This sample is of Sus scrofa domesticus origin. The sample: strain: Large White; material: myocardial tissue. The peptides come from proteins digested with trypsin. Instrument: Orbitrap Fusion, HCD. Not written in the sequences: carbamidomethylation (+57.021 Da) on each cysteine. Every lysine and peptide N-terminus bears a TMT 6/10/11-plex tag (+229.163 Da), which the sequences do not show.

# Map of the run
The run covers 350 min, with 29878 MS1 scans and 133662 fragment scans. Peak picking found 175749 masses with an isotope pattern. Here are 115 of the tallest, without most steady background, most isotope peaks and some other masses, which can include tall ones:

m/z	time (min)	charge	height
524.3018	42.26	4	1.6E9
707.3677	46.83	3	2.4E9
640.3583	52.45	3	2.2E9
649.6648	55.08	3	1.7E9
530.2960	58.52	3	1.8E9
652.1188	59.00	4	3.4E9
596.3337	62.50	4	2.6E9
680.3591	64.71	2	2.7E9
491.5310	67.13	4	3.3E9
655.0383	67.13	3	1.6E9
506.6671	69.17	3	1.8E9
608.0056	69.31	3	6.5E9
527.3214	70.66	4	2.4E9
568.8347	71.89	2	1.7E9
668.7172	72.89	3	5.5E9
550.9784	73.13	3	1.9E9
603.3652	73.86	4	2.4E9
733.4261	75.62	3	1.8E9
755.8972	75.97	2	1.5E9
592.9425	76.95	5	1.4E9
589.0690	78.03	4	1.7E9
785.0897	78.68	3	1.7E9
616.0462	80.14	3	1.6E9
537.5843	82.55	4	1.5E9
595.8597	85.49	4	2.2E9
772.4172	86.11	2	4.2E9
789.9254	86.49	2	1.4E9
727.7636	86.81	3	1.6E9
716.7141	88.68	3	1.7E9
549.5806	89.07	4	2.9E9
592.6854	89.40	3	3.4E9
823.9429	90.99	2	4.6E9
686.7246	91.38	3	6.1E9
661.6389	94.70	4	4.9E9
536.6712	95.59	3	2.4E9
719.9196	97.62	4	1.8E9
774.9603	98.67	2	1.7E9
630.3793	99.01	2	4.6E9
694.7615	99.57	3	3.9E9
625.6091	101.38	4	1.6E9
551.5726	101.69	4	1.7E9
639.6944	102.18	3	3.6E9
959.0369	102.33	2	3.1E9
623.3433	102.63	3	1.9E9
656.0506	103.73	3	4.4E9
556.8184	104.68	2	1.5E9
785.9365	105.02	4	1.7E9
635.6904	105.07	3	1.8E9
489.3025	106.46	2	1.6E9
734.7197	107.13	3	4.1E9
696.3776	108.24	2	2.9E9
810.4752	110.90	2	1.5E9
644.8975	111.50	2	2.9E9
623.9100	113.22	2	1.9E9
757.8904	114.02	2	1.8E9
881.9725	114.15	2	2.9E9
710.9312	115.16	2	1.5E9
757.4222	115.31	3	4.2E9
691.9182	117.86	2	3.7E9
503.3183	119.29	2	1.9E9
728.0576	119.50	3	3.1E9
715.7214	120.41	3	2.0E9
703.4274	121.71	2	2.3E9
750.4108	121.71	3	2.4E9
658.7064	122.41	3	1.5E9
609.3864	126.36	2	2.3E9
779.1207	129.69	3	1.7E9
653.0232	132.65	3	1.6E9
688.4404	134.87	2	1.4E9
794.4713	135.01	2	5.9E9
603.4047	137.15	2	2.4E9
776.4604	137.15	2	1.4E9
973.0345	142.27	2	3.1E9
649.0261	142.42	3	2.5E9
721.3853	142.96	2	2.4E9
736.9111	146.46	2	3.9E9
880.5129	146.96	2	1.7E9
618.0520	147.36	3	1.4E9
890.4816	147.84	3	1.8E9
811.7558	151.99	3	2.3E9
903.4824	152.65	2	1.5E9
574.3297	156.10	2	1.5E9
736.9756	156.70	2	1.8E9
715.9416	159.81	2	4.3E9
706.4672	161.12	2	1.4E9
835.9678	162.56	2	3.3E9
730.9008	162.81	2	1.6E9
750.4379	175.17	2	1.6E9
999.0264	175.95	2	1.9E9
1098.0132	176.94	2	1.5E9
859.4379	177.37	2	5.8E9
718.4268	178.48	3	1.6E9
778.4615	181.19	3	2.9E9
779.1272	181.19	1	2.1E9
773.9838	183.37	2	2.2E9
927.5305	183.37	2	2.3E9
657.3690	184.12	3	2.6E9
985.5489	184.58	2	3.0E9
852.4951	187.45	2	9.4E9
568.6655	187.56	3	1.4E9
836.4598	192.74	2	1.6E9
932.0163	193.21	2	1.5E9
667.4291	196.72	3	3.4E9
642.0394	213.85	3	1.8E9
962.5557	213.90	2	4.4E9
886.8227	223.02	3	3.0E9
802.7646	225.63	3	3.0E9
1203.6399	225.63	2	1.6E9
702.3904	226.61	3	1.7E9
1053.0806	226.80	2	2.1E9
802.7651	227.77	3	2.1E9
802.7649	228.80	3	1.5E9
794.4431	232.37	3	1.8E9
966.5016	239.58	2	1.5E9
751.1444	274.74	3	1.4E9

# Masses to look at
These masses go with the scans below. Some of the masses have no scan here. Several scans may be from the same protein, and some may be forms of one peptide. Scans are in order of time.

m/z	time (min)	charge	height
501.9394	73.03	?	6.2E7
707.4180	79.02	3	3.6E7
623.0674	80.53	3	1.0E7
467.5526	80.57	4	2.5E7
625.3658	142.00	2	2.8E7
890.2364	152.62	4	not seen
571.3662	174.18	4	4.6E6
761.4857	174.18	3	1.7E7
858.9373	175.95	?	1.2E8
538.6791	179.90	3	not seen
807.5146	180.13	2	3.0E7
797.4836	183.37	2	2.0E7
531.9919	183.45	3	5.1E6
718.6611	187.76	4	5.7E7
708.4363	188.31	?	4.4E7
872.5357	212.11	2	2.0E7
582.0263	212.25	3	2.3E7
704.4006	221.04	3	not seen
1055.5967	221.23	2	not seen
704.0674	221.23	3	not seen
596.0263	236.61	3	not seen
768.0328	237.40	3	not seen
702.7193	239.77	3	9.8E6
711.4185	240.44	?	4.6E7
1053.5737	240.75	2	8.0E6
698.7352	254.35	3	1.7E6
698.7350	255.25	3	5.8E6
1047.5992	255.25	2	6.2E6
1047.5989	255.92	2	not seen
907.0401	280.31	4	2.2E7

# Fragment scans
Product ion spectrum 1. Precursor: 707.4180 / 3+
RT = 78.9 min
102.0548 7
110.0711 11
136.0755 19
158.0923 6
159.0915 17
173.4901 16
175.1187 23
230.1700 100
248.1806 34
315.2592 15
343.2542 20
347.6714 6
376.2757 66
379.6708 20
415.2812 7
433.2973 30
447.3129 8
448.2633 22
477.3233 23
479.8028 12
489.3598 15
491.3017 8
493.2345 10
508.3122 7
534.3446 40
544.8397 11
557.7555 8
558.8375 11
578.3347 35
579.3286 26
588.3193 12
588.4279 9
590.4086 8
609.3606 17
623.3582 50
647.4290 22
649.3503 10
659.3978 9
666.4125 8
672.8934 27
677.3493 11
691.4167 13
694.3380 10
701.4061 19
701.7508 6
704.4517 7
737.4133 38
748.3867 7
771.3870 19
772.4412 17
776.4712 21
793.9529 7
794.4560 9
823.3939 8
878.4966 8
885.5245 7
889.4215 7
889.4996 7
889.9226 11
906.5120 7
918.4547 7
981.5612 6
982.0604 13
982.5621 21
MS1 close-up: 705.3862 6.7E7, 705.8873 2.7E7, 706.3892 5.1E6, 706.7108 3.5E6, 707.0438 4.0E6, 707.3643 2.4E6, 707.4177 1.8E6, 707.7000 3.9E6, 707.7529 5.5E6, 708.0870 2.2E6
Top candidate: IKEEGTEVELTGK (confidence 99%)
Source protein: Alpha-2-macroglobulin (A2M, A0A8D1N1B1)
Annotated peaks: whole tag (230.1700), y1 (376.2757), b7 2+ (623.3582), y3 (534.3446), b9 2+ (737.4133), y2 (433.2973), b8 2+ (672.8934), y4 (647.4290), y5 (776.4712), b1 (343.2542), a1 (315.2592), b4 2+ (479.8028), b6 2+ (558.8375), b10 2+ 13C (794.4560), b3 2+ (415.2812), b10 2+ (793.9529), Imm-E (102.0548), b5 2+ (508.3122), y12 2+ (889.4996)

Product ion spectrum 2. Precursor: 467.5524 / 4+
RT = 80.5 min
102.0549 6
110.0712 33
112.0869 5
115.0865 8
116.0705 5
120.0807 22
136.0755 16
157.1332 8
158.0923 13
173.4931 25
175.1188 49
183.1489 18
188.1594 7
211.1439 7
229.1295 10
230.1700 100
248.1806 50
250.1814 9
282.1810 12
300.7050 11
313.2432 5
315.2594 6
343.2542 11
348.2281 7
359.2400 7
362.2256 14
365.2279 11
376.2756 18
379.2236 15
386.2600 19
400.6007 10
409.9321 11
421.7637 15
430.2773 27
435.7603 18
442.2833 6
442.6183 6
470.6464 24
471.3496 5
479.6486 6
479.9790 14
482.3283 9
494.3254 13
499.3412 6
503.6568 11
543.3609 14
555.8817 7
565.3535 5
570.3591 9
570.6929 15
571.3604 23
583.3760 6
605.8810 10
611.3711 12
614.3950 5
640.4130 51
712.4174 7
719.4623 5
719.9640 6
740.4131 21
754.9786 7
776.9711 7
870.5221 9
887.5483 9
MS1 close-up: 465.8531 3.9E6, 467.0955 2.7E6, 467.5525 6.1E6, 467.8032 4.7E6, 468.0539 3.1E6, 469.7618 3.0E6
Top candidate: LREELKPIALAR (confidence 99%)
Source protein: Dihydrolipoamide acetyltransferase component of pyruvate dehydrogenase complex (DBT, A0A5G2QFH7)
Annotated peaks: whole tag (230.1700), y6 (640.4130), y1 (175.1188), y4 (430.2773), b4-NH3 (740.4131), b4 2+ (379.2236), b8 3+ (479.9790), y5 (543.3609), y1-NH3 (158.0923), b3-NH3 (611.3711), internal-PIA (282.1810), b1 (343.2542), b9 3+ (503.6568), b6 3+ (409.9321), b6-NH3 2+ (605.8810), y2-NH3 (229.1295), b5 (870.5221), b2 2+ (250.1814), b2-NH3 (482.3283), y8 2+ (555.8817), b9 2+ (754.9786), y3 (359.2400), Imm-E (102.0549), y7 2+ (499.3412), b7 3+ 13C (442.6183), b8 2+ 13C (719.9640), a1 (315.2594), b7 3+ (442.2833), b6 2+ (614.3950), b8 2+ (719.4623), Imm-R-NH3 (112.0869)

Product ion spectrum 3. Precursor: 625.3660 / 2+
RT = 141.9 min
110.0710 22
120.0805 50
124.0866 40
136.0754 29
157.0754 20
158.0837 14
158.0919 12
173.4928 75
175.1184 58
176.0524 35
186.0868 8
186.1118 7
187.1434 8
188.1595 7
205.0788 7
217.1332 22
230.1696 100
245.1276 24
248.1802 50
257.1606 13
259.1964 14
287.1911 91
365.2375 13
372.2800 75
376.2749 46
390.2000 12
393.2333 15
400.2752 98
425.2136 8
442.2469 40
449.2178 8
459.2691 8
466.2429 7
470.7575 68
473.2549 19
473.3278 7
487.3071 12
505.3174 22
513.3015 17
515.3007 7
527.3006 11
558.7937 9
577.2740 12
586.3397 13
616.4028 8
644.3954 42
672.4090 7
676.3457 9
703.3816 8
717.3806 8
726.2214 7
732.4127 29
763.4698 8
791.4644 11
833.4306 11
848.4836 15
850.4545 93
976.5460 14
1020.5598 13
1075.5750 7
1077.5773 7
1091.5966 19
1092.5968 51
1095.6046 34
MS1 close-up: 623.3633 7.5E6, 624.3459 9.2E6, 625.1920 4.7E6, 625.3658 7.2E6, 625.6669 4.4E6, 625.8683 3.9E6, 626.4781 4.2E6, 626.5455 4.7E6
Top candidate: GIPFFGQVR (confidence 99%)
Source protein: Alpha-2-macroglobulin (A2M, A0A8D1N1B1)
Annotated peaks: whole tag (230.1696), b2 (400.2752), y7 (850.4545), b1 (287.1911), a2 (372.2800), y1 (175.1184), Imm-F (120.0805), b4 (644.3954), b6 (848.4836), a1 (259.1964), b7 (976.5460), y2-NH3 (257.1606), y1-NH3 (158.0919), internal-PFFGQ (577.2740), b5 (791.4644), y7-NH3 (833.4306), internal-PFFGQV (676.3457), a5 (763.4698), internal-PFFG (449.2178), a4 (616.4028), y4 (459.2691)

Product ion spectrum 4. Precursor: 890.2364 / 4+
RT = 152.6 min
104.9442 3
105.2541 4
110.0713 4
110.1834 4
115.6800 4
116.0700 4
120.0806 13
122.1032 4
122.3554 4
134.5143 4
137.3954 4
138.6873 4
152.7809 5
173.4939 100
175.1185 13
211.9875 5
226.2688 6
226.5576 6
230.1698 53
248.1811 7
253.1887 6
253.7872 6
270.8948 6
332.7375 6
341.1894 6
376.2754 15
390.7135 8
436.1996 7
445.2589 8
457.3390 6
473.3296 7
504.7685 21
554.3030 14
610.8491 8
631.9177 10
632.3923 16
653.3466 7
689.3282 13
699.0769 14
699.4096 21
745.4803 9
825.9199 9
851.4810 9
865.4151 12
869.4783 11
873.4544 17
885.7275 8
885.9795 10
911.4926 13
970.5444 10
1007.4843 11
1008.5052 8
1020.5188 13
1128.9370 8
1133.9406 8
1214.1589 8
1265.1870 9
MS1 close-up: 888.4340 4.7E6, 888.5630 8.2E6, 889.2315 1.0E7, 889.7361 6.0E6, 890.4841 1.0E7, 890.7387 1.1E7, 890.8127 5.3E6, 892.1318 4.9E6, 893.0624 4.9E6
Top candidate: NEESLAFVQTDKPIYKPEQTVMFR (confidence 90%)
Source protein: Alpha-2-macroglobulin (A2M, A0A8D1N1B1)
Annotated peaks: whole tag (230.1698), y13 3+ 13C (699.4096), b6 (873.4544), y13 3+ (699.0769), Imm-F (120.0806), b7 (1020.5188), y1 (175.1185), b4 (689.3282), y12 2+ (869.4783), y8 (1007.4843), parent-NH3 4+ (885.9795), parent-H2O 4+ (885.7275), a2 (445.2589), y5 (653.3466), y3-NH3 (436.1996)

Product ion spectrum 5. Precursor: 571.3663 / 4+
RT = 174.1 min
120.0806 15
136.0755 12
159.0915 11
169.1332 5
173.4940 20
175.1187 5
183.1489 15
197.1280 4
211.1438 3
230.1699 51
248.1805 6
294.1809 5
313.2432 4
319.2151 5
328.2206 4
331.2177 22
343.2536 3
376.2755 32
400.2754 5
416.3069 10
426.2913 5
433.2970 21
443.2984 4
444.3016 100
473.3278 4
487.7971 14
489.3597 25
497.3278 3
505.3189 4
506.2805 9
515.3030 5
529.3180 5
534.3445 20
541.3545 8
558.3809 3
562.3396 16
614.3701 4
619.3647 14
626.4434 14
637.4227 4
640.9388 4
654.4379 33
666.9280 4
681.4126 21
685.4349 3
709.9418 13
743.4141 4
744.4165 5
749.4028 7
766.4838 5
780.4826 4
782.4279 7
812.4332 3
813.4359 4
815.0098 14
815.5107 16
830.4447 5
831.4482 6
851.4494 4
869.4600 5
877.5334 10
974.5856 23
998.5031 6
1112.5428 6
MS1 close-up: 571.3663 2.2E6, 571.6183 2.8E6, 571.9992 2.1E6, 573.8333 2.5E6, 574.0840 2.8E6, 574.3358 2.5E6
Top candidate: TIPIPISKPPVFTGK (confidence 99%)
Source protein: Dihydrolipoamide acetyltransferase component of pyruvate dehydrogenase complex (DBT, A0A5G2QFH7)
Annotated peaks: b2 (444.3016), whole tag (230.1699), b4 (654.4379), y1 (376.2755), y7 (974.5856), b1 (331.2177), y2 (433.2970), y4 (681.4126), y3 (534.3445), y11 2+ 13C (815.5107), Imm-F (120.0806), internal-IP-CO (183.1489), y11 2+ (815.0098), y7 2+ (487.7971), a4 (626.4434), y9 2+ (709.9418), y6 (877.5334), a2 (416.3069), b3 (541.3545), y10 2+ (766.4838), b2-H2O (426.2913), internal-PV-CO (169.1332), internal-PPV (294.1809), y5 (780.4826), internal-PV (197.1280), internal-ISK (558.3809), internal-IP (211.1438)
Probably co-isolated: FEIYSENILK, charge 3, m/z 572.00; its peaks: y2 (489.3597), b2 (506.2805), b3 (619.3647), b4 (782.4279), b5 (869.4600), b6 (998.5031), b7 (1112.5428)

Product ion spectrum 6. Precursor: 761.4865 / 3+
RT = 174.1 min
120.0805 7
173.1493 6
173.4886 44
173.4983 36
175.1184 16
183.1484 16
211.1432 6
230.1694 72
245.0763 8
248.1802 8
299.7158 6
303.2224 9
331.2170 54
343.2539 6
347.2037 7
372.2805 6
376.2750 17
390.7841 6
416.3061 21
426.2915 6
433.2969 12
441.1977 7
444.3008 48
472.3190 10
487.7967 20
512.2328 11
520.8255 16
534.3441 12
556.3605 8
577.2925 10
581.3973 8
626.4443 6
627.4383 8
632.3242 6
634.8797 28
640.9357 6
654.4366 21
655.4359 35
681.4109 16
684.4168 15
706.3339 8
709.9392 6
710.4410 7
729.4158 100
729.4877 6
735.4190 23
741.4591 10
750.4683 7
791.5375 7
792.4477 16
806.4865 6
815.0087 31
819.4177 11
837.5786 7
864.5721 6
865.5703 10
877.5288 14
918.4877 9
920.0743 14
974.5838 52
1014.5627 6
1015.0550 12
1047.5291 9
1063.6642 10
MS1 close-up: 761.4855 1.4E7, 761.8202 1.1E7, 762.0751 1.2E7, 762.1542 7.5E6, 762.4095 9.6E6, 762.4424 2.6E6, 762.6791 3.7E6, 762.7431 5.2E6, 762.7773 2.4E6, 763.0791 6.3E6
The same neutral mass as scan 5, in a different charge state and at about the same time. Recurring here: scan 5's y2, y3, y4, y6, y7, y7 2+, y9 2+ and y11 2+.
Top candidate: TIPIPISKPPVFTGK (confidence 99%)
Source protein: Dihydrolipoamide acetyltransferase component of pyruvate dehydrogenase complex (DBT, A0A5G2QFH7)
Annotated peaks: whole tag (230.1694), b1 (331.2170), y7 (974.5838), b2 (444.3008), internal-PISK (655.4359), y11 2+ (815.0087), b4 (654.4366), a2 (416.3061), y7 2+ (487.7967), y1 (376.2750), y4 (681.4109), y13 2+ (920.0743), y6 (877.5288), y3 (534.3441), y2 (433.2969), internal-PIPISK (865.5703), a1 (303.2224), y9 2+ 13C (710.4410), Imm-F (120.0805), y9 2+ (709.9392), a4 (626.4443), b6 (864.5721), b2-H2O (426.2915)

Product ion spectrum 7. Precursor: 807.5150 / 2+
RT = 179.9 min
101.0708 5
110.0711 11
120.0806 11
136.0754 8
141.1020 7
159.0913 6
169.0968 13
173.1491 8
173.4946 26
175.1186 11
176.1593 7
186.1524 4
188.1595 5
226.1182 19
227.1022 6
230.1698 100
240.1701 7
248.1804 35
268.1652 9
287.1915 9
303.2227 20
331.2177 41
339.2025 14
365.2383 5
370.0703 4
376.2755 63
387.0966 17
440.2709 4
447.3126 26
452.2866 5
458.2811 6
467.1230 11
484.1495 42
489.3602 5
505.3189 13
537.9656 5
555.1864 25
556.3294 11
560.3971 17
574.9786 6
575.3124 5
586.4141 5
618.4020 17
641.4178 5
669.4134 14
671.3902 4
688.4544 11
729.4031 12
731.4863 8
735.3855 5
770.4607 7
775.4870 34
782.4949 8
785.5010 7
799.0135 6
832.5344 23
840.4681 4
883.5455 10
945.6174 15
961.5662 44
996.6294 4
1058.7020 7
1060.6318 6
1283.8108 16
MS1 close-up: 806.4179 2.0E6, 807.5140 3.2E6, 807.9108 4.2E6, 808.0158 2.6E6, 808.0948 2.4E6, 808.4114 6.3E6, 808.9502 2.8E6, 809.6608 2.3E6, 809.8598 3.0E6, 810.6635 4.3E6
Top candidate: TPQIITILEK (confidence 99%)
Source protein: Alpha-2-macroglobulin (A2M, A0A8D1N1B1)
Annotated peaks: whole tag (230.1698), y1 (376.2755), b1 (331.2177), y5 (832.5344), a1 (303.2227), y3 (618.4020), y9 (1283.8108), y6 (945.6174), b4 (669.4134), internal-PQI (339.2025), y2 (505.3189), b3 (556.3294), b6 (883.5455), y4 (731.4863), b5 (782.4949), y7 (1058.7020), Imm-Q (101.0708), internal-PQII (452.2866), a4 (641.4178), b7 (996.6294)

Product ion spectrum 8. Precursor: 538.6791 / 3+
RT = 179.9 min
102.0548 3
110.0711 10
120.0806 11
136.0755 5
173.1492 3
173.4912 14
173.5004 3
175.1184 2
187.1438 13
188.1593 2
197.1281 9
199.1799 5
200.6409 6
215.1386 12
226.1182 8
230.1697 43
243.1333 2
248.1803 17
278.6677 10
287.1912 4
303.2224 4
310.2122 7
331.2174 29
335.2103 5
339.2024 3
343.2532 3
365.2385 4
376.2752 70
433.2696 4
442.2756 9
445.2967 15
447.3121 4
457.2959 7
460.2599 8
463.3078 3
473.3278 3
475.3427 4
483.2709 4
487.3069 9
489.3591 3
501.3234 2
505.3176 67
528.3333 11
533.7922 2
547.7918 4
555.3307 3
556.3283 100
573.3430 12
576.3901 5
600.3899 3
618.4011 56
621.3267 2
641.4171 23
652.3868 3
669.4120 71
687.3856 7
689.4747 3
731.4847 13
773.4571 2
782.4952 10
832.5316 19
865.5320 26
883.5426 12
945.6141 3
The same neutral mass as scan 7, at another charge and at about the same time. Recurring here: that scan's b5, b6, y1, y2, y3, y4, y5 and y6.
Top candidate: TPQIITILEK (confidence 99%)
Source protein: Alpha-2-macroglobulin (A2M, A0A8D1N1B1)
Annotated peaks: b3 (556.3283), b4 (669.4120), y1 (376.2752), y2 (505.3176), y3 (618.4011), whole tag (230.1697), b1 (331.2174), b6-H2O (865.5320), a4 (641.4171), y5 (832.5316), internal-IT-CO (187.1438), y4 (731.4847), b6 (883.5426), internal-IT (215.1386), a3 (528.3333), b5 (782.4952), internal-IT-H2O (197.1281), y2-H2O (487.3069), internal-PQ (226.1182), a1 (303.2224), b4-NH3 (652.3868), y6 (945.6141), internal-PQI (339.2024), Imm-E (102.0548), y3-H2O (600.3899), internal-LE (243.1333)

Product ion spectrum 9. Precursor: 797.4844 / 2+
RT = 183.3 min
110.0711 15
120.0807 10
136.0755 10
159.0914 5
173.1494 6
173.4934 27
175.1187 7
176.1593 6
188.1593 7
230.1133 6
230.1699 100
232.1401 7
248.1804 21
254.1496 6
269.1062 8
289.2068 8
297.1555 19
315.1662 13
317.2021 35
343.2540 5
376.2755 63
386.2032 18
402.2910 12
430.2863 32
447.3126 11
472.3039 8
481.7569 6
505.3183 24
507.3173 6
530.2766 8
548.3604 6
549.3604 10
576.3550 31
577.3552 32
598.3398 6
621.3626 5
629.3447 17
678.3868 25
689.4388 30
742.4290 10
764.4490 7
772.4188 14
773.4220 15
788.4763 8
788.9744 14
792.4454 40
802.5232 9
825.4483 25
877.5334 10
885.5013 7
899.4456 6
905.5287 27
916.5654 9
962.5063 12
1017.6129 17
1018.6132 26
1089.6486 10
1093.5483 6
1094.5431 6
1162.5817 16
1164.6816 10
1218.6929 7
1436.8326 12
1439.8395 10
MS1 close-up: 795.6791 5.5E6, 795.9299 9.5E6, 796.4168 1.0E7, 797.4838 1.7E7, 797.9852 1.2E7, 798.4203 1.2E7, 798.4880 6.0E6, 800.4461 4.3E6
Top candidate: SLFTNILAEK (confidence 99%)
Source protein: Alpha-2-macroglobulin (A2M, A0A8D1N1B1)
Annotated peaks: whole tag (230.1699), y1 (376.2755), b5 (792.4454), b1 (317.2021), b2 (430.2863), b3 (577.3552), y3 (576.3550), y4 (689.4388), b6 (905.5287), b7 (1018.6132), y2 (505.3183), y7 (1017.6129), parent-NH3 2+ (788.9744), a2 (402.2910), a3 (549.3604), a6 (877.5334), Imm-F (120.0807), y8 (1164.6816), b8 (1089.6486), y5 (802.5232), y6 (916.5654), parent-H2O 2+ (788.4763), a1 (289.2068), b9 (1218.6929), a5 (764.4490)
Probably co-isolated: DGQVISTSTLPGVQISFSDGR, charge 3, m/z 798.42; its peaks: y1 (175.1187), y2 (232.1401), b3 (530.2766), b4 (629.3447), b5 (742.4290), y11 (1162.5817)

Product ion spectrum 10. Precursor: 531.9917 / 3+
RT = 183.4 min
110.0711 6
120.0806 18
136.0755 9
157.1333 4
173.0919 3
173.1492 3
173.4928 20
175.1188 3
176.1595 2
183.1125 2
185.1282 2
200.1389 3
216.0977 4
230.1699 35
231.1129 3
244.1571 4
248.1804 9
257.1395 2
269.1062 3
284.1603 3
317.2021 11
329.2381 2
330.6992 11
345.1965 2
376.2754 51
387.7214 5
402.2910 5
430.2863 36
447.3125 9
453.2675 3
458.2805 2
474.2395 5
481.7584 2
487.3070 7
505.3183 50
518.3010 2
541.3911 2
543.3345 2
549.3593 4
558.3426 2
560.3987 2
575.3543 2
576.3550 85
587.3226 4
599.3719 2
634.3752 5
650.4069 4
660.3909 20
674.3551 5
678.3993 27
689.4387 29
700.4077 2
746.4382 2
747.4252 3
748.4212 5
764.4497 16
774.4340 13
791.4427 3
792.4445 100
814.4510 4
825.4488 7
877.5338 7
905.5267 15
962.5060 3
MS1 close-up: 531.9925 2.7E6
The same neutral mass as scan 9, at another charge and at about the same time. Shared peaks include scan 9's b1, b2, b5, b6, y1, y2, y3 and y4.
Top candidate: SLFTNILAEK (confidence 99%)
Source protein: Alpha-2-macroglobulin (A2M, A0A8D1N1B1)
Annotated peaks: b5 (792.4445), y3 (576.3550), y1 (376.2754), y2 (505.3183), b2 (430.2863), whole tag (230.1699), y4 (689.4387), b4 (678.3993), b4-H2O (660.3909), Imm-F (120.0806), a5 (764.4497), b6 (905.5267), b5-H2O (774.4340), b1 (317.2021), a6 (877.5338), y2-H2O (487.3070), a2 (402.2910), internal-TN (216.0977), internal-LA-CO (157.1333), a3 (549.3593), a4 (650.4069), y2-H2O 2+ (244.1571), internal-LA (185.1282), y3-H2O (558.3426)

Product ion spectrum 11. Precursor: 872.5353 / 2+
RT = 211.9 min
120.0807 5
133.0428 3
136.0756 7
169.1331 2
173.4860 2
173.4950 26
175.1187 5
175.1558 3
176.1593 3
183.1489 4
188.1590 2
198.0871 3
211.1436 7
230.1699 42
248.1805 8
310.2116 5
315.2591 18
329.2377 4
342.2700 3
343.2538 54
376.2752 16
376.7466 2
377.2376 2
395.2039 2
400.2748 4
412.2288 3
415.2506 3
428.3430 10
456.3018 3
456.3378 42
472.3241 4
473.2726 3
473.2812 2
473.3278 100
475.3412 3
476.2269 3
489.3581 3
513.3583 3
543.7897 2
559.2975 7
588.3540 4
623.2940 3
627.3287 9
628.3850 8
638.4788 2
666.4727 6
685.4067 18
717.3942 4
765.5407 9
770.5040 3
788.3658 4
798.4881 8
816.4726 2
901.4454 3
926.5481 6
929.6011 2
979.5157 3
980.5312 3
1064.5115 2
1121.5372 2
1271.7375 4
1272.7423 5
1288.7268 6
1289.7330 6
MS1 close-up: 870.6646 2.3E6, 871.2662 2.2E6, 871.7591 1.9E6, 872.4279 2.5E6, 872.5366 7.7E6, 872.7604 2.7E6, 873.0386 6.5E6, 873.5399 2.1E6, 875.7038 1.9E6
Top candidate: LIPLVYVEDPK (confidence 99%)
Source protein: Alpha-2-macroglobulin (A2M, A0A8D1N1B1)
Annotated peaks: y2 (473.3278), b1 (343.2538), whole tag (230.1699), b2 (456.3378), a1 (315.2591), y1 (376.2752), a2 (428.3430), b5 (765.5407), Imm-Y (136.0756), internal-IP (211.1436), b4 (666.4727), y9 13C (1289.7330), y9 (1288.7268), b9 13C (1272.7423), internal-PLV (310.2116), y3 (588.3540), y4 (717.3942), b9 (1271.7375), internal-IP-CO (183.1489), internal-PLVY (473.2726), y6 (979.5157), y2-NH3 (456.3018), a4 (638.4788), y5 (816.4726)

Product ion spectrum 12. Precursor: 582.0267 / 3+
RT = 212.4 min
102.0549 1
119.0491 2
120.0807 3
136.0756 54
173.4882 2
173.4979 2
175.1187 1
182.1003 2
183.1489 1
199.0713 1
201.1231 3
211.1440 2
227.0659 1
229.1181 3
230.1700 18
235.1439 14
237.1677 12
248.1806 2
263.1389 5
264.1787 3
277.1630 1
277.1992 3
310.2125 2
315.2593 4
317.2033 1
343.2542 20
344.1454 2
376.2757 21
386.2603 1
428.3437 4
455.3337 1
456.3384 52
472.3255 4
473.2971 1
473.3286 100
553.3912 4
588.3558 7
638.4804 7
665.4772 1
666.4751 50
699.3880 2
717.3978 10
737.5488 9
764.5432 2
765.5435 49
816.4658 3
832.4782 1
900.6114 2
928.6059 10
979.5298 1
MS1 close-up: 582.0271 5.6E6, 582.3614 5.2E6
Same neutral mass as scan 11, in a different charge state. Shared peaks include scan 11's b4, b5, y1, y2, y3, y4, y5 and y6.
Top candidate: LIPLVYVEDPK (confidence 99%)
Source protein: Alpha-2-macroglobulin (A2M, A0A8D1N1B1)
Annotated peaks: y2 (473.3286), Imm-Y (136.0756), b2 (456.3384), b4 (666.4751), b5 (765.5435), y1 (376.2757), b1 (343.2542), whole tag (230.1700), internal-VY-CO (235.1439), y2 2+ (237.1677), b6 (928.6059), y4 (717.3978), a5 (737.5488), y3 (588.3558), a4 (638.4804), internal-VY (263.1389), a2 (428.3437), a1 (315.2593), b3 (553.3912), internal-VE (229.1181), internal-VE-CO (201.1231), y5 (816.4658), y4-H2O (699.3880), internal-VED (344.1454), internal-IP (211.1440), a6 (900.6114), internal-PLV (310.2125), internal-IP-CO (183.1489), y6 (979.5298), Imm-E (102.0549)

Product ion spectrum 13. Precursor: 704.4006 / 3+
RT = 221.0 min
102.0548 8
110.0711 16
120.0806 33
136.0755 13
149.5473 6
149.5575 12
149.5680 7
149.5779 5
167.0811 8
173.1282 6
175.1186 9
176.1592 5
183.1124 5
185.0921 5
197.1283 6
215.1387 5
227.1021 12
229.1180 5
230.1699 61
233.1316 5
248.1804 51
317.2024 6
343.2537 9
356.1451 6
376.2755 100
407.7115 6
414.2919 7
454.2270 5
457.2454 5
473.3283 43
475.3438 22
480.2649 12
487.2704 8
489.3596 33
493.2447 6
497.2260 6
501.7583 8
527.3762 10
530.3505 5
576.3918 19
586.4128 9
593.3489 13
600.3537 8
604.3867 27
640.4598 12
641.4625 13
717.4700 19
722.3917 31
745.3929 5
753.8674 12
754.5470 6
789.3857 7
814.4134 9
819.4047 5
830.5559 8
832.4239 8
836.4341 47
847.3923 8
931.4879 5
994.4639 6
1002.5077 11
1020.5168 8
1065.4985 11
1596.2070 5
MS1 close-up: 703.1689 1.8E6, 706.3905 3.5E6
Top candidate: SYLENPSLM(ox)LLDLK selected as M+1 (confidence 99%)
Source protein: Dihydrolipoamide acetyltransferase component of pyruvate dehydrogenase complex (DBT, A0A5G2QFH7)
Annotated peaks: y1 (376.2755), whole tag (230.1699), b5 (836.4341), y2 (489.3596), b4 (722.3917), y3 (604.3867), y4 (717.4700), Imm-Y (136.0755), b3 (593.3489), b2 (480.2649), b7-H2O (1002.5077), y5 (830.5559), b7 (1020.5168), Imm-E (102.0548), b1 (317.2024), internal-LENP (454.2270), b5-NH3 (819.4047)

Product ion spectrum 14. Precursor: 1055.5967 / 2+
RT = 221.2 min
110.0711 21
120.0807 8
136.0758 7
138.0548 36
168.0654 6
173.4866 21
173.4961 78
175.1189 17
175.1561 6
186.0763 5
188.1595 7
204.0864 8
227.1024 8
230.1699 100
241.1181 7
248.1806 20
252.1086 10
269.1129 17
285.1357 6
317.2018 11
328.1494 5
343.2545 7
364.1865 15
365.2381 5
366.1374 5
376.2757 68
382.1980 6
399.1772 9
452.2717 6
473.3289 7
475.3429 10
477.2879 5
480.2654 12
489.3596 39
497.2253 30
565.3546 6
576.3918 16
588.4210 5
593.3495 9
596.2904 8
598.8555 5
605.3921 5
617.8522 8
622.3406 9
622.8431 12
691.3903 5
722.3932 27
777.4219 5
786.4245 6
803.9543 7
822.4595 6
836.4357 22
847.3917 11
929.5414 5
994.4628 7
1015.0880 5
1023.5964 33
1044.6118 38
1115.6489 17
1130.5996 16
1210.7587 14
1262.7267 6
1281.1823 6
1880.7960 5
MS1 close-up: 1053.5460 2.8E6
Top candidate: SYLENPSLM(ox)LLDLK (confidence 99%)
Source protein: Dihydrolipoamide acetyltransferase component of pyruvate dehydrogenase complex (DBT, A0A5G2QFH7)
Annotated peaks: whole tag (230.1699), y1 (376.2757), y2 (489.3596), parent-CH4SO 2+ (1023.5964), b4 (722.3932), b5 (836.4357), y9-CH4SO (1210.7587), b2 (480.2654), b1 (317.2018), b3 (593.3495), Imm-Y (136.0758), a2 (452.2717), a3 (565.3546)

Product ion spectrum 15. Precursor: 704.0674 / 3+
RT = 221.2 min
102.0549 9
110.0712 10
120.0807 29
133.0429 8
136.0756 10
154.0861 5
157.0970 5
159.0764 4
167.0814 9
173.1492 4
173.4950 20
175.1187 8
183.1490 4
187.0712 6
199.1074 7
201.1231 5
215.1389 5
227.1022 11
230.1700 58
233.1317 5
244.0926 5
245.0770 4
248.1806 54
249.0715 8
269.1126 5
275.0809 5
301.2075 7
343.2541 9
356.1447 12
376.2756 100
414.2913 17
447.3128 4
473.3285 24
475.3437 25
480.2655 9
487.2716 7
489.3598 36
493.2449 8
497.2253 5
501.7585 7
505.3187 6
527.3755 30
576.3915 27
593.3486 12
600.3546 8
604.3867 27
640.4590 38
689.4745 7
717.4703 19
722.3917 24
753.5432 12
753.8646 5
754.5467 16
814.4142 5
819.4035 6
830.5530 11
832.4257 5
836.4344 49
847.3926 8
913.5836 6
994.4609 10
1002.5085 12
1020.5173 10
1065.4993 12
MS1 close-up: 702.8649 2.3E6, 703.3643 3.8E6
Same neutral mass as scan 14, in a different charge state and at about the same time. The peaks in common include that scan's b2, b3, b4, b5, y1 and y2.
Top candidate: SYLENPSLM(ox)LLDLK (confidence 99%)
Source protein: Dihydrolipoamide acetyltransferase component of pyruvate dehydrogenase complex (DBT, A0A5G2QFH7)
Annotated peaks: y1 (376.2756), whole tag (230.1700), b5 (836.4344), y2 (489.3598), y3 (604.3867), b4 (722.3917), y4 (717.4703), b3 (593.3486), b7-H2O (1002.5085), y5 (830.5530), Imm-Y (136.0756), b7 (1020.5173), b2 (480.2655), Imm-E (102.0549), b5-NH3 (819.4035)

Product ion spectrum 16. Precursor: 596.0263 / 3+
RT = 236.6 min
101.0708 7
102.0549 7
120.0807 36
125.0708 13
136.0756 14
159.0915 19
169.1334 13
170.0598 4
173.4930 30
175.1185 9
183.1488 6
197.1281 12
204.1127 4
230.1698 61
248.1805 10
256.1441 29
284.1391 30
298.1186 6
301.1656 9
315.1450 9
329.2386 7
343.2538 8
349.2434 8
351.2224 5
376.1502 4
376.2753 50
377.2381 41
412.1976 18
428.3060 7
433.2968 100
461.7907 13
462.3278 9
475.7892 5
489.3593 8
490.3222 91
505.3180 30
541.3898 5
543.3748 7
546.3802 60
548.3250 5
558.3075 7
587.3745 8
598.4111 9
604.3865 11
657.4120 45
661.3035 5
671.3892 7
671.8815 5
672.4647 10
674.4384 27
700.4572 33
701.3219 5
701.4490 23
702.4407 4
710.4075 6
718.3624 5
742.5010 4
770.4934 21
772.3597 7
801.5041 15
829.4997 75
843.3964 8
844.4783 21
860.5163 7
Top candidate: FLPLEPWQIGK (confidence 99%)
Source protein: D-dopachrome decarboxylase (DDT, A0A8W4FG18)
Annotated peaks: y2 (433.2968), b2 (490.3222), b5 (829.4997), whole tag (230.1698), y3 (546.3802), y1 (376.2753), y4-NH3 (657.4120), b1 (377.2381), Imm-F (120.0807), b4 (700.4572), internal-PW (284.1391), internal-PW-CO (256.1441), y4 (674.4384), Imm-W (159.0915), internal-PWQ (412.1976), a5 (801.5041), a4 (672.4647), a2 (462.3278), internal-WQ (315.1450), a1 (349.2434), b3 (587.3745), Imm-E (102.0549), y5 (860.5163), Imm-Q (101.0708)

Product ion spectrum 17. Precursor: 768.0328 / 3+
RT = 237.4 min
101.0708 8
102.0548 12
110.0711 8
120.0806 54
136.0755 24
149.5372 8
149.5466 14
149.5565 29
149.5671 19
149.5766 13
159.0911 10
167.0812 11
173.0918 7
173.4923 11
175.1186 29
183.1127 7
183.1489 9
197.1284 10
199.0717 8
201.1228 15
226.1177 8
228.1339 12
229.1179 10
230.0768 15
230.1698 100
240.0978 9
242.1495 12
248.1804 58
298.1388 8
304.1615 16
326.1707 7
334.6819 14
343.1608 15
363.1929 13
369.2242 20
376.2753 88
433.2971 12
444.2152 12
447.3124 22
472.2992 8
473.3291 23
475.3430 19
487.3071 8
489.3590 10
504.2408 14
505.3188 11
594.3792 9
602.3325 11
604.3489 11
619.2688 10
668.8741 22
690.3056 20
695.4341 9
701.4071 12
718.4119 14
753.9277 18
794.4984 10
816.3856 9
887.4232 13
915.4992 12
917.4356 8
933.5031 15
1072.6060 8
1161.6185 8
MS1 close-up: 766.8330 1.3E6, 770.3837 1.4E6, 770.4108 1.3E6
Top candidate: FMYTDWADRDNPETRR (confidence 25%); alternatively TGPEFEDDSEDEQFAK (confidence 5%)
Another sequence also explains some of the peaks.
Source protein: Neuroligin 3 (NLGN3, A0A287A9R2), if the peptide is right
Annotated peaks (best match): whole tag (230.1698), Imm-F (120.0806), y1 (175.1186), Imm-Y (136.0755), b5 (887.4232), Imm-E (102.0548), y7 2+ (444.2152), Imm-W (159.0911), y13 2+ (816.3856)

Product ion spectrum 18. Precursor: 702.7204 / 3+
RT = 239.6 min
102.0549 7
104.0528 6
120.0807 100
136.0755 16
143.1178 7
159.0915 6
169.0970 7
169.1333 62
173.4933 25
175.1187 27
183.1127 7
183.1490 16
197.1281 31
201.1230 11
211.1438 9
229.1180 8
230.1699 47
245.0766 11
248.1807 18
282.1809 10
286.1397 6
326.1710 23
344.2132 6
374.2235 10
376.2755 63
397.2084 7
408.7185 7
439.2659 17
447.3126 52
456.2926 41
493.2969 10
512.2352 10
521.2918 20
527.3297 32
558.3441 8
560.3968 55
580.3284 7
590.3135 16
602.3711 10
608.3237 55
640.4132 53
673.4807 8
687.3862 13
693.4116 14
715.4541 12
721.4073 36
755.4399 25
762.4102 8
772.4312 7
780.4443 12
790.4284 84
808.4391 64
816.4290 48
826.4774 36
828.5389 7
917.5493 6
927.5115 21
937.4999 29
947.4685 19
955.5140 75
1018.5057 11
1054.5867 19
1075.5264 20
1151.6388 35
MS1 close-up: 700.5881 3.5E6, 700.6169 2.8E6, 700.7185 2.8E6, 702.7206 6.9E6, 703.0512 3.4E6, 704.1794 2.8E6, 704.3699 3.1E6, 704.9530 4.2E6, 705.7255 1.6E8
Top candidate: GSFSLSFPVEADLAPIAR (confidence 99%)
Source protein: Alpha-2-macroglobulin (A2M, A0A8D1N1B1)
Annotated peaks: Imm-F (120.0807), b6-H2O (790.4284), b7 (955.5140), b6 (808.4391), internal-PV-CO (169.1333), b4 (608.3237), y6 (640.4132), whole tag (230.1699), y4 (456.2926), b5 (721.4073), y8 (826.4774), b9 (1151.6388), y5 (527.3297), internal-PV (197.1281), b7-H2O (937.4999), y1 (175.1187), y7 (755.4399), internal-PVE (326.1710), a7 (927.5115), b3 (521.2918), y10 (1054.5867), y4-NH3 (439.2659), b4-H2O (590.3135), internal-PI-CO (183.1490), a5 (693.4116), a6 (780.4443), internal-SL (201.1230), a3 (493.2969), b2 (374.2235), internal-LAP (282.1809), internal-PVEAD (512.2352), internal-PI (211.1438), internal-VE (229.1180), Imm-E (102.0549), internal-SL-H2O (183.1127), internal-PVEA (397.2084), internal-AP (169.0970), a4 (580.3284)
Probably co-isolated: NLTEEMAGLDEIIAK, charge 3, m/z 702.39; its peaks: y1 (376.2755), y2 (447.3126), b3 (558.3441), y3 (560.3968), y4 (673.4807), b4 (687.3862), b5 (816.4290), y6 (917.5493), b6 (947.4685), b7 (1018.5057), b8 (1075.5264)

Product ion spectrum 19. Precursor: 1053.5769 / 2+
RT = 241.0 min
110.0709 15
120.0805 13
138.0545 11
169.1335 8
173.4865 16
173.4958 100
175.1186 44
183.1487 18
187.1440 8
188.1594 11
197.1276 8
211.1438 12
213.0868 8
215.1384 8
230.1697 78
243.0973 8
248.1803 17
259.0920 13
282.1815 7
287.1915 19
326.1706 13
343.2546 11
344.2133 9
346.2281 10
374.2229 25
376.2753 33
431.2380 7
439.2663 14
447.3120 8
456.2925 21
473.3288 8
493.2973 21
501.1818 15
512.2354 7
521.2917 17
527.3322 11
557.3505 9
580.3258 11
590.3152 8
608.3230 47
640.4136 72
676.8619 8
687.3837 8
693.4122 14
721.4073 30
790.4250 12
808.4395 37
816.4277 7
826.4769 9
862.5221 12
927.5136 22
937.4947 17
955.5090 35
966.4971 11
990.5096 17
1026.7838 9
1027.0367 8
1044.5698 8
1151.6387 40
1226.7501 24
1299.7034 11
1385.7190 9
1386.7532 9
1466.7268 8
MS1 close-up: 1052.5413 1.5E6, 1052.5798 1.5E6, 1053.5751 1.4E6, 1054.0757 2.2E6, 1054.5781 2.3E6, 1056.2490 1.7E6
Same neutral mass as scan 18, in a different charge state. Shared peaks include scan 18's b6, b7, b9, y1, y4, y5, y6 and y8.
Top candidate: GSFSLSFPVEADLAPIAR (confidence 99%)
Source protein: Alpha-2-macroglobulin (A2M, A0A8D1N1B1)
Annotated peaks: whole tag (230.1697), y6 (640.4136), b4 (608.3230), y1 (175.1186), b9 (1151.6387), b6 (808.4395), b7 (955.5090), b5 (721.4073), b2 (374.2229), a7 (927.5136), a3 (493.2973), y4 (456.2925), b1 (287.1915), internal-PI-CO (183.1487), b3 (521.2917), b7-H2O (937.4947), a5 (693.4122), y4-NH3 (439.2663), internal-PVE (326.1706), Imm-F (120.0805), internal-PI (211.1438), b6-H2O (790.4250), y5 (527.3322), a4 (580.3258), a2 (346.2281), y8 (826.4769), b4-H2O (590.3152), internal-PV-CO (169.1335), parent-H2O 2+ (1044.5698), internal-PV (197.1276), b12 (1466.7268), internal-PVEAD (512.2354), internal-LAP (282.1815)

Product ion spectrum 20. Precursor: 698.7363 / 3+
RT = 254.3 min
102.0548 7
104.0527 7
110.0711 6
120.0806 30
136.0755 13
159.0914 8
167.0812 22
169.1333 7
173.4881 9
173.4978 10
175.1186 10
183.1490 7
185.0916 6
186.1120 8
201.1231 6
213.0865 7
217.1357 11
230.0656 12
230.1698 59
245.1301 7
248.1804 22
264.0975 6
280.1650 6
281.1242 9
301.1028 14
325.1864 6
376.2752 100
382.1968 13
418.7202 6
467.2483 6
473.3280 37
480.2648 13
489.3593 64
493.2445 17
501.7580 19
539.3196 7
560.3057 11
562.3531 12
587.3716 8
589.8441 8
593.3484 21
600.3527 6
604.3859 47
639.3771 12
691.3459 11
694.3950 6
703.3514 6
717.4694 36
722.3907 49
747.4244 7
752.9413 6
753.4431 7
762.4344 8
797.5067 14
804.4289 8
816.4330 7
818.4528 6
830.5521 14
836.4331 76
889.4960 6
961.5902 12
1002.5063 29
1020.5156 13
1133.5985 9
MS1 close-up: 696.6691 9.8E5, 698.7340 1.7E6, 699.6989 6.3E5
Against scan 14, this peptide measures about 15.99 Da lighter. Recurring here: that scan's b2, b3, b4, b5, y1 and y2.
Top candidate: SYLENPSLMLLDLK (confidence 99%)
Source protein: Dihydrolipoamide acetyltransferase component of pyruvate dehydrogenase complex (DBT, A0A5G2QFH7)
Annotated peaks: y1 (376.2752), b5 (836.4331), y2 (489.3593), whole tag (230.1698), b4 (722.3907), y3 (604.3859), y4 (717.4694), b7-H2O (1002.5063), internal-PS-H2O (167.0812), b3 (593.3484), y5 (830.5521), b7 (1020.5156), Imm-Y (136.0755), b2 (480.2648), y6 (961.5902), internal-LM-CO (217.1357), b8 (1133.5985), internal-LM (245.1301), Imm-M (104.0527), Imm-E (102.0548), y13 2+ (889.4960), internal-PS (185.0916), internal-SL (201.1231), a4 (694.3950)

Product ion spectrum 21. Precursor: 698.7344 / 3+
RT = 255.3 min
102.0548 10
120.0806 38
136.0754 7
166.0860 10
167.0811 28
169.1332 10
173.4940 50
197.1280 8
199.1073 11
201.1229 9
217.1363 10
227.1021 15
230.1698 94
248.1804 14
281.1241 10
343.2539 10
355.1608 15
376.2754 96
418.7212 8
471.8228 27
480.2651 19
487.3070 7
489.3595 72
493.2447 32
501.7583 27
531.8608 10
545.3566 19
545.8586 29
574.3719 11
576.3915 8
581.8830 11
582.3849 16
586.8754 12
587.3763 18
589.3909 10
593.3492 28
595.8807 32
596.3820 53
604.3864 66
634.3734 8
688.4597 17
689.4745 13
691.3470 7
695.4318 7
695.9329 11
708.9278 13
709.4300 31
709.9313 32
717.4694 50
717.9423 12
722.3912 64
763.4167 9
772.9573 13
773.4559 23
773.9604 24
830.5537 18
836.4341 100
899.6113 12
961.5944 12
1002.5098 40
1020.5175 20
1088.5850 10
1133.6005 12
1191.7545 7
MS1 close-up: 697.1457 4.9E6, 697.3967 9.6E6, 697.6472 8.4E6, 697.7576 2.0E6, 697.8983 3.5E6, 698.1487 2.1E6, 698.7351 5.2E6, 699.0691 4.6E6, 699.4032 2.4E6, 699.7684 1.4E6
The same precursor as scan 20. Shared peaks include that scan's b7, b8, y1, y2, y3, y4, y5 and y6.
Top candidate: SYLENPSLMLLDLK (confidence 99%)
Source protein: Dihydrolipoamide acetyltransferase component of pyruvate dehydrogenase complex (DBT, A0A5G2QFH7)
Annotated peaks: b5 (836.4341), y1 (376.2754), whole tag (230.1698), y2 (489.3595), y3 (604.3864), b4 (722.3912), y4 (717.4694), b7-H2O (1002.5098), b3 (593.3492), b7 (1020.5175), b2 (480.2651), y5 (830.5537), b8 (1133.6005), y6 (961.5944), Imm-E (102.0548), Imm-Y (136.0754)

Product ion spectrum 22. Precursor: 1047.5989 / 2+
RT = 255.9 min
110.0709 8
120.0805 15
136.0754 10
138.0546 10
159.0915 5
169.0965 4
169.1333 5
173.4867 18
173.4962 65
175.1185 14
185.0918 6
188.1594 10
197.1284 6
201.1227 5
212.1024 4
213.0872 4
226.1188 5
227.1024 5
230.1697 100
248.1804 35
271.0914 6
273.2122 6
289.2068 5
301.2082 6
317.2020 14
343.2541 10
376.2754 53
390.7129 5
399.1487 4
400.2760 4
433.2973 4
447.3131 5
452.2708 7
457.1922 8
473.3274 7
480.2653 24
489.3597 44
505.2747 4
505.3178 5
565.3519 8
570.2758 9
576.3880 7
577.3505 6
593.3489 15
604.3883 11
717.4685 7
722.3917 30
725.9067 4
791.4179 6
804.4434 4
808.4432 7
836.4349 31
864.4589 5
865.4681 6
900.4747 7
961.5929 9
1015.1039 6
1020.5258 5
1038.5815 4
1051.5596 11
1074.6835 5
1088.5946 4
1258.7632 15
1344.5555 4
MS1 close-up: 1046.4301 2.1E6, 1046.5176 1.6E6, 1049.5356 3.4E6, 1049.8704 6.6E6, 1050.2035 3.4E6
The same neutral mass as scan 21, in a different charge state. Shared peaks include that scan's b4, b5, b7, y1, y2, y3, y4 and y6.
Top candidate: SYLENPSLMLLDLK (confidence 99%)
Source protein: Dihydrolipoamide acetyltransferase component of pyruvate dehydrogenase complex (DBT, A0A5G2QFH7)
Annotated peaks: whole tag (230.1697), y1 (376.2754), y2 (489.3597), b5 (836.4349), b4 (722.3917), b2 (480.2653), b3 (593.3489), y9 (1258.7632), b1 (317.2020), y3 (604.3883), Imm-Y (136.0754), y6 (961.5929), a3 (565.3519), a5 (808.4432), y4 (717.4685), a2 (452.2708), b7 (1020.5258), y7 (1074.6835), a1 (289.2068)

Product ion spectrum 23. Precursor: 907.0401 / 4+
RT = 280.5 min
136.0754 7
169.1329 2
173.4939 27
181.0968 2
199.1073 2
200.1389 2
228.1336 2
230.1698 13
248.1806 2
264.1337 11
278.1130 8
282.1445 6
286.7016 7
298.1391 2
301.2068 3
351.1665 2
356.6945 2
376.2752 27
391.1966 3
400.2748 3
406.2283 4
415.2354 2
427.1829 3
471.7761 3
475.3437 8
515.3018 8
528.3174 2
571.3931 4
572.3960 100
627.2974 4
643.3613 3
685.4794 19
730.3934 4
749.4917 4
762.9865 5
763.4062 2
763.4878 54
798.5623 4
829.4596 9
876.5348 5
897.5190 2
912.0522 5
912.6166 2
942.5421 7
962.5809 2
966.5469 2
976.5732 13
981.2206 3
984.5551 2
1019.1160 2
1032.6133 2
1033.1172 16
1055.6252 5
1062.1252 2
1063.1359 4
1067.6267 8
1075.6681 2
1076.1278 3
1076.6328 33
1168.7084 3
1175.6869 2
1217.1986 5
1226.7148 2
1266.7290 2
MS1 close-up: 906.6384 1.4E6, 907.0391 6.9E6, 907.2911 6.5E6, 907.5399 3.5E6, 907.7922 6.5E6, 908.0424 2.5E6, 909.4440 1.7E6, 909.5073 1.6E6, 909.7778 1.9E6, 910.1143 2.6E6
Top candidate: AVDQSVLLLKPEAELSPTTVYNLLPVK (confidence 99%)
Source protein: Alpha-2-macroglobulin (A2M, A0A8D1N1B1)
Annotated peaks: y3 (572.3960), b10 2+ (763.4878), b16 2+ (1076.6328), y1 (376.2752), y4 (685.4794), b15 2+ (1033.1172), whole tag (230.1698), b14 2+ (976.5732), b6 (829.4596), b16-H2O 2+ (1067.6267), b3 (515.3018), internal-YN (278.1130), y2 (475.3437), y3 2+ (286.7016), Imm-Y (136.0754), b7 (942.5421), b13 2+ (912.0522), b8 (1055.6252), b12 2+ (876.5348), b19-H2O 2+ (1217.1986), internal-PEAELS (627.2974), b5 (730.3934), y5 (798.5623), b9 (1168.7084), b1 (301.2068), b4 (643.3613), internal-YNL (391.1966), internal-PEAE (427.1829), b2 (400.2748), internal-PT-H2O (181.0968), y7 (1075.6681), b20-H2O 2+ (1266.7290), internal-NL (228.1336), b18 2+ (1175.6869), internal-PEA (298.1391), internal-NL-CO (200.1389), internal-PT (199.1073)

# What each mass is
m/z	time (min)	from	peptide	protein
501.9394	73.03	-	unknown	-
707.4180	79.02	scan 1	IKEEGTEVELTGK	A2M
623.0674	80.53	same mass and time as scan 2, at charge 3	LREELKPIALAR	DBT
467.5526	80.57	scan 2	LREELKPIALAR	DBT
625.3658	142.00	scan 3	GIPFFGQVR	A2M
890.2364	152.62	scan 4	NEESLAFVQTDKPIYKPEQTVMFR	A2M
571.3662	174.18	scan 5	TIPIPISKPPVFTGK	DBT
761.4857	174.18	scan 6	TIPIPISKPPVFTGK	DBT
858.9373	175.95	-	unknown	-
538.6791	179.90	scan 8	TPQIITILEK	A2M
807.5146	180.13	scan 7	TPQIITILEK	A2M
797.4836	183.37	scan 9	SLFTNILAEK	A2M
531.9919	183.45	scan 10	SLFTNILAEK	A2M
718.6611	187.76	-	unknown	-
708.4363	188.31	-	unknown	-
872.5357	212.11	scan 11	LIPLVYVEDPK	A2M
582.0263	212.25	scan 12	LIPLVYVEDPK	A2M
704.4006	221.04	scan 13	SYLENPSLM(ox)LLDLK selected as M+1	DBT
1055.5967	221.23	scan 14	SYLENPSLM(ox)LLDLK	DBT
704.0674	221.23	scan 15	SYLENPSLM(ox)LLDLK	DBT
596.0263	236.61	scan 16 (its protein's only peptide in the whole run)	FLPLEPWQIGK	DDT (rests on one peptide)
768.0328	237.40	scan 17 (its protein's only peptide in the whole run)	FMYTDWADRDNPETRR (only a guess)	NLGN3, if the peptide is right (rests on one peptide)
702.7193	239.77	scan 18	GSFSLSFPVEADLAPIAR	A2M
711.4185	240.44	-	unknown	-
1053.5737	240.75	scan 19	GSFSLSFPVEADLAPIAR	A2M
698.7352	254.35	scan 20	SYLENPSLMLLDLK	DBT
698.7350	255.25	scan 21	SYLENPSLMLLDLK	DBT
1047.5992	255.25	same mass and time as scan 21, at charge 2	SYLENPSLMLLDLK	DBT
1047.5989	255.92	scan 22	SYLENPSLMLLDLK	DBT
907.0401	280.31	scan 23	AVDQSVLLLKPEAELSPTTVYNLLPVK	A2M

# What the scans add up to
- Scans 1, 3, 4, 7, 8, 9, 10, 11, 12, 18, 19 and 23: 8 peptides of Alpha-2-macroglobulin (A2M, A0A8D1N1B1). These scans cover residues 72-81, 124-147, 209-219, 283-292, 374-386, 410-418, 570-587 and 647-673 of its 1526 residues.
- Scans 2, 5, 6, 13, 14, 15, 20, 21 and 22: 3 peptides of Dihydrolipoamide acetyltransferase component of pyruvate dehydrogenase complex (DBT, A0A5G2QFH7). These scans cover residues 483-497, 537-548 and 716-729 of its 729 residues.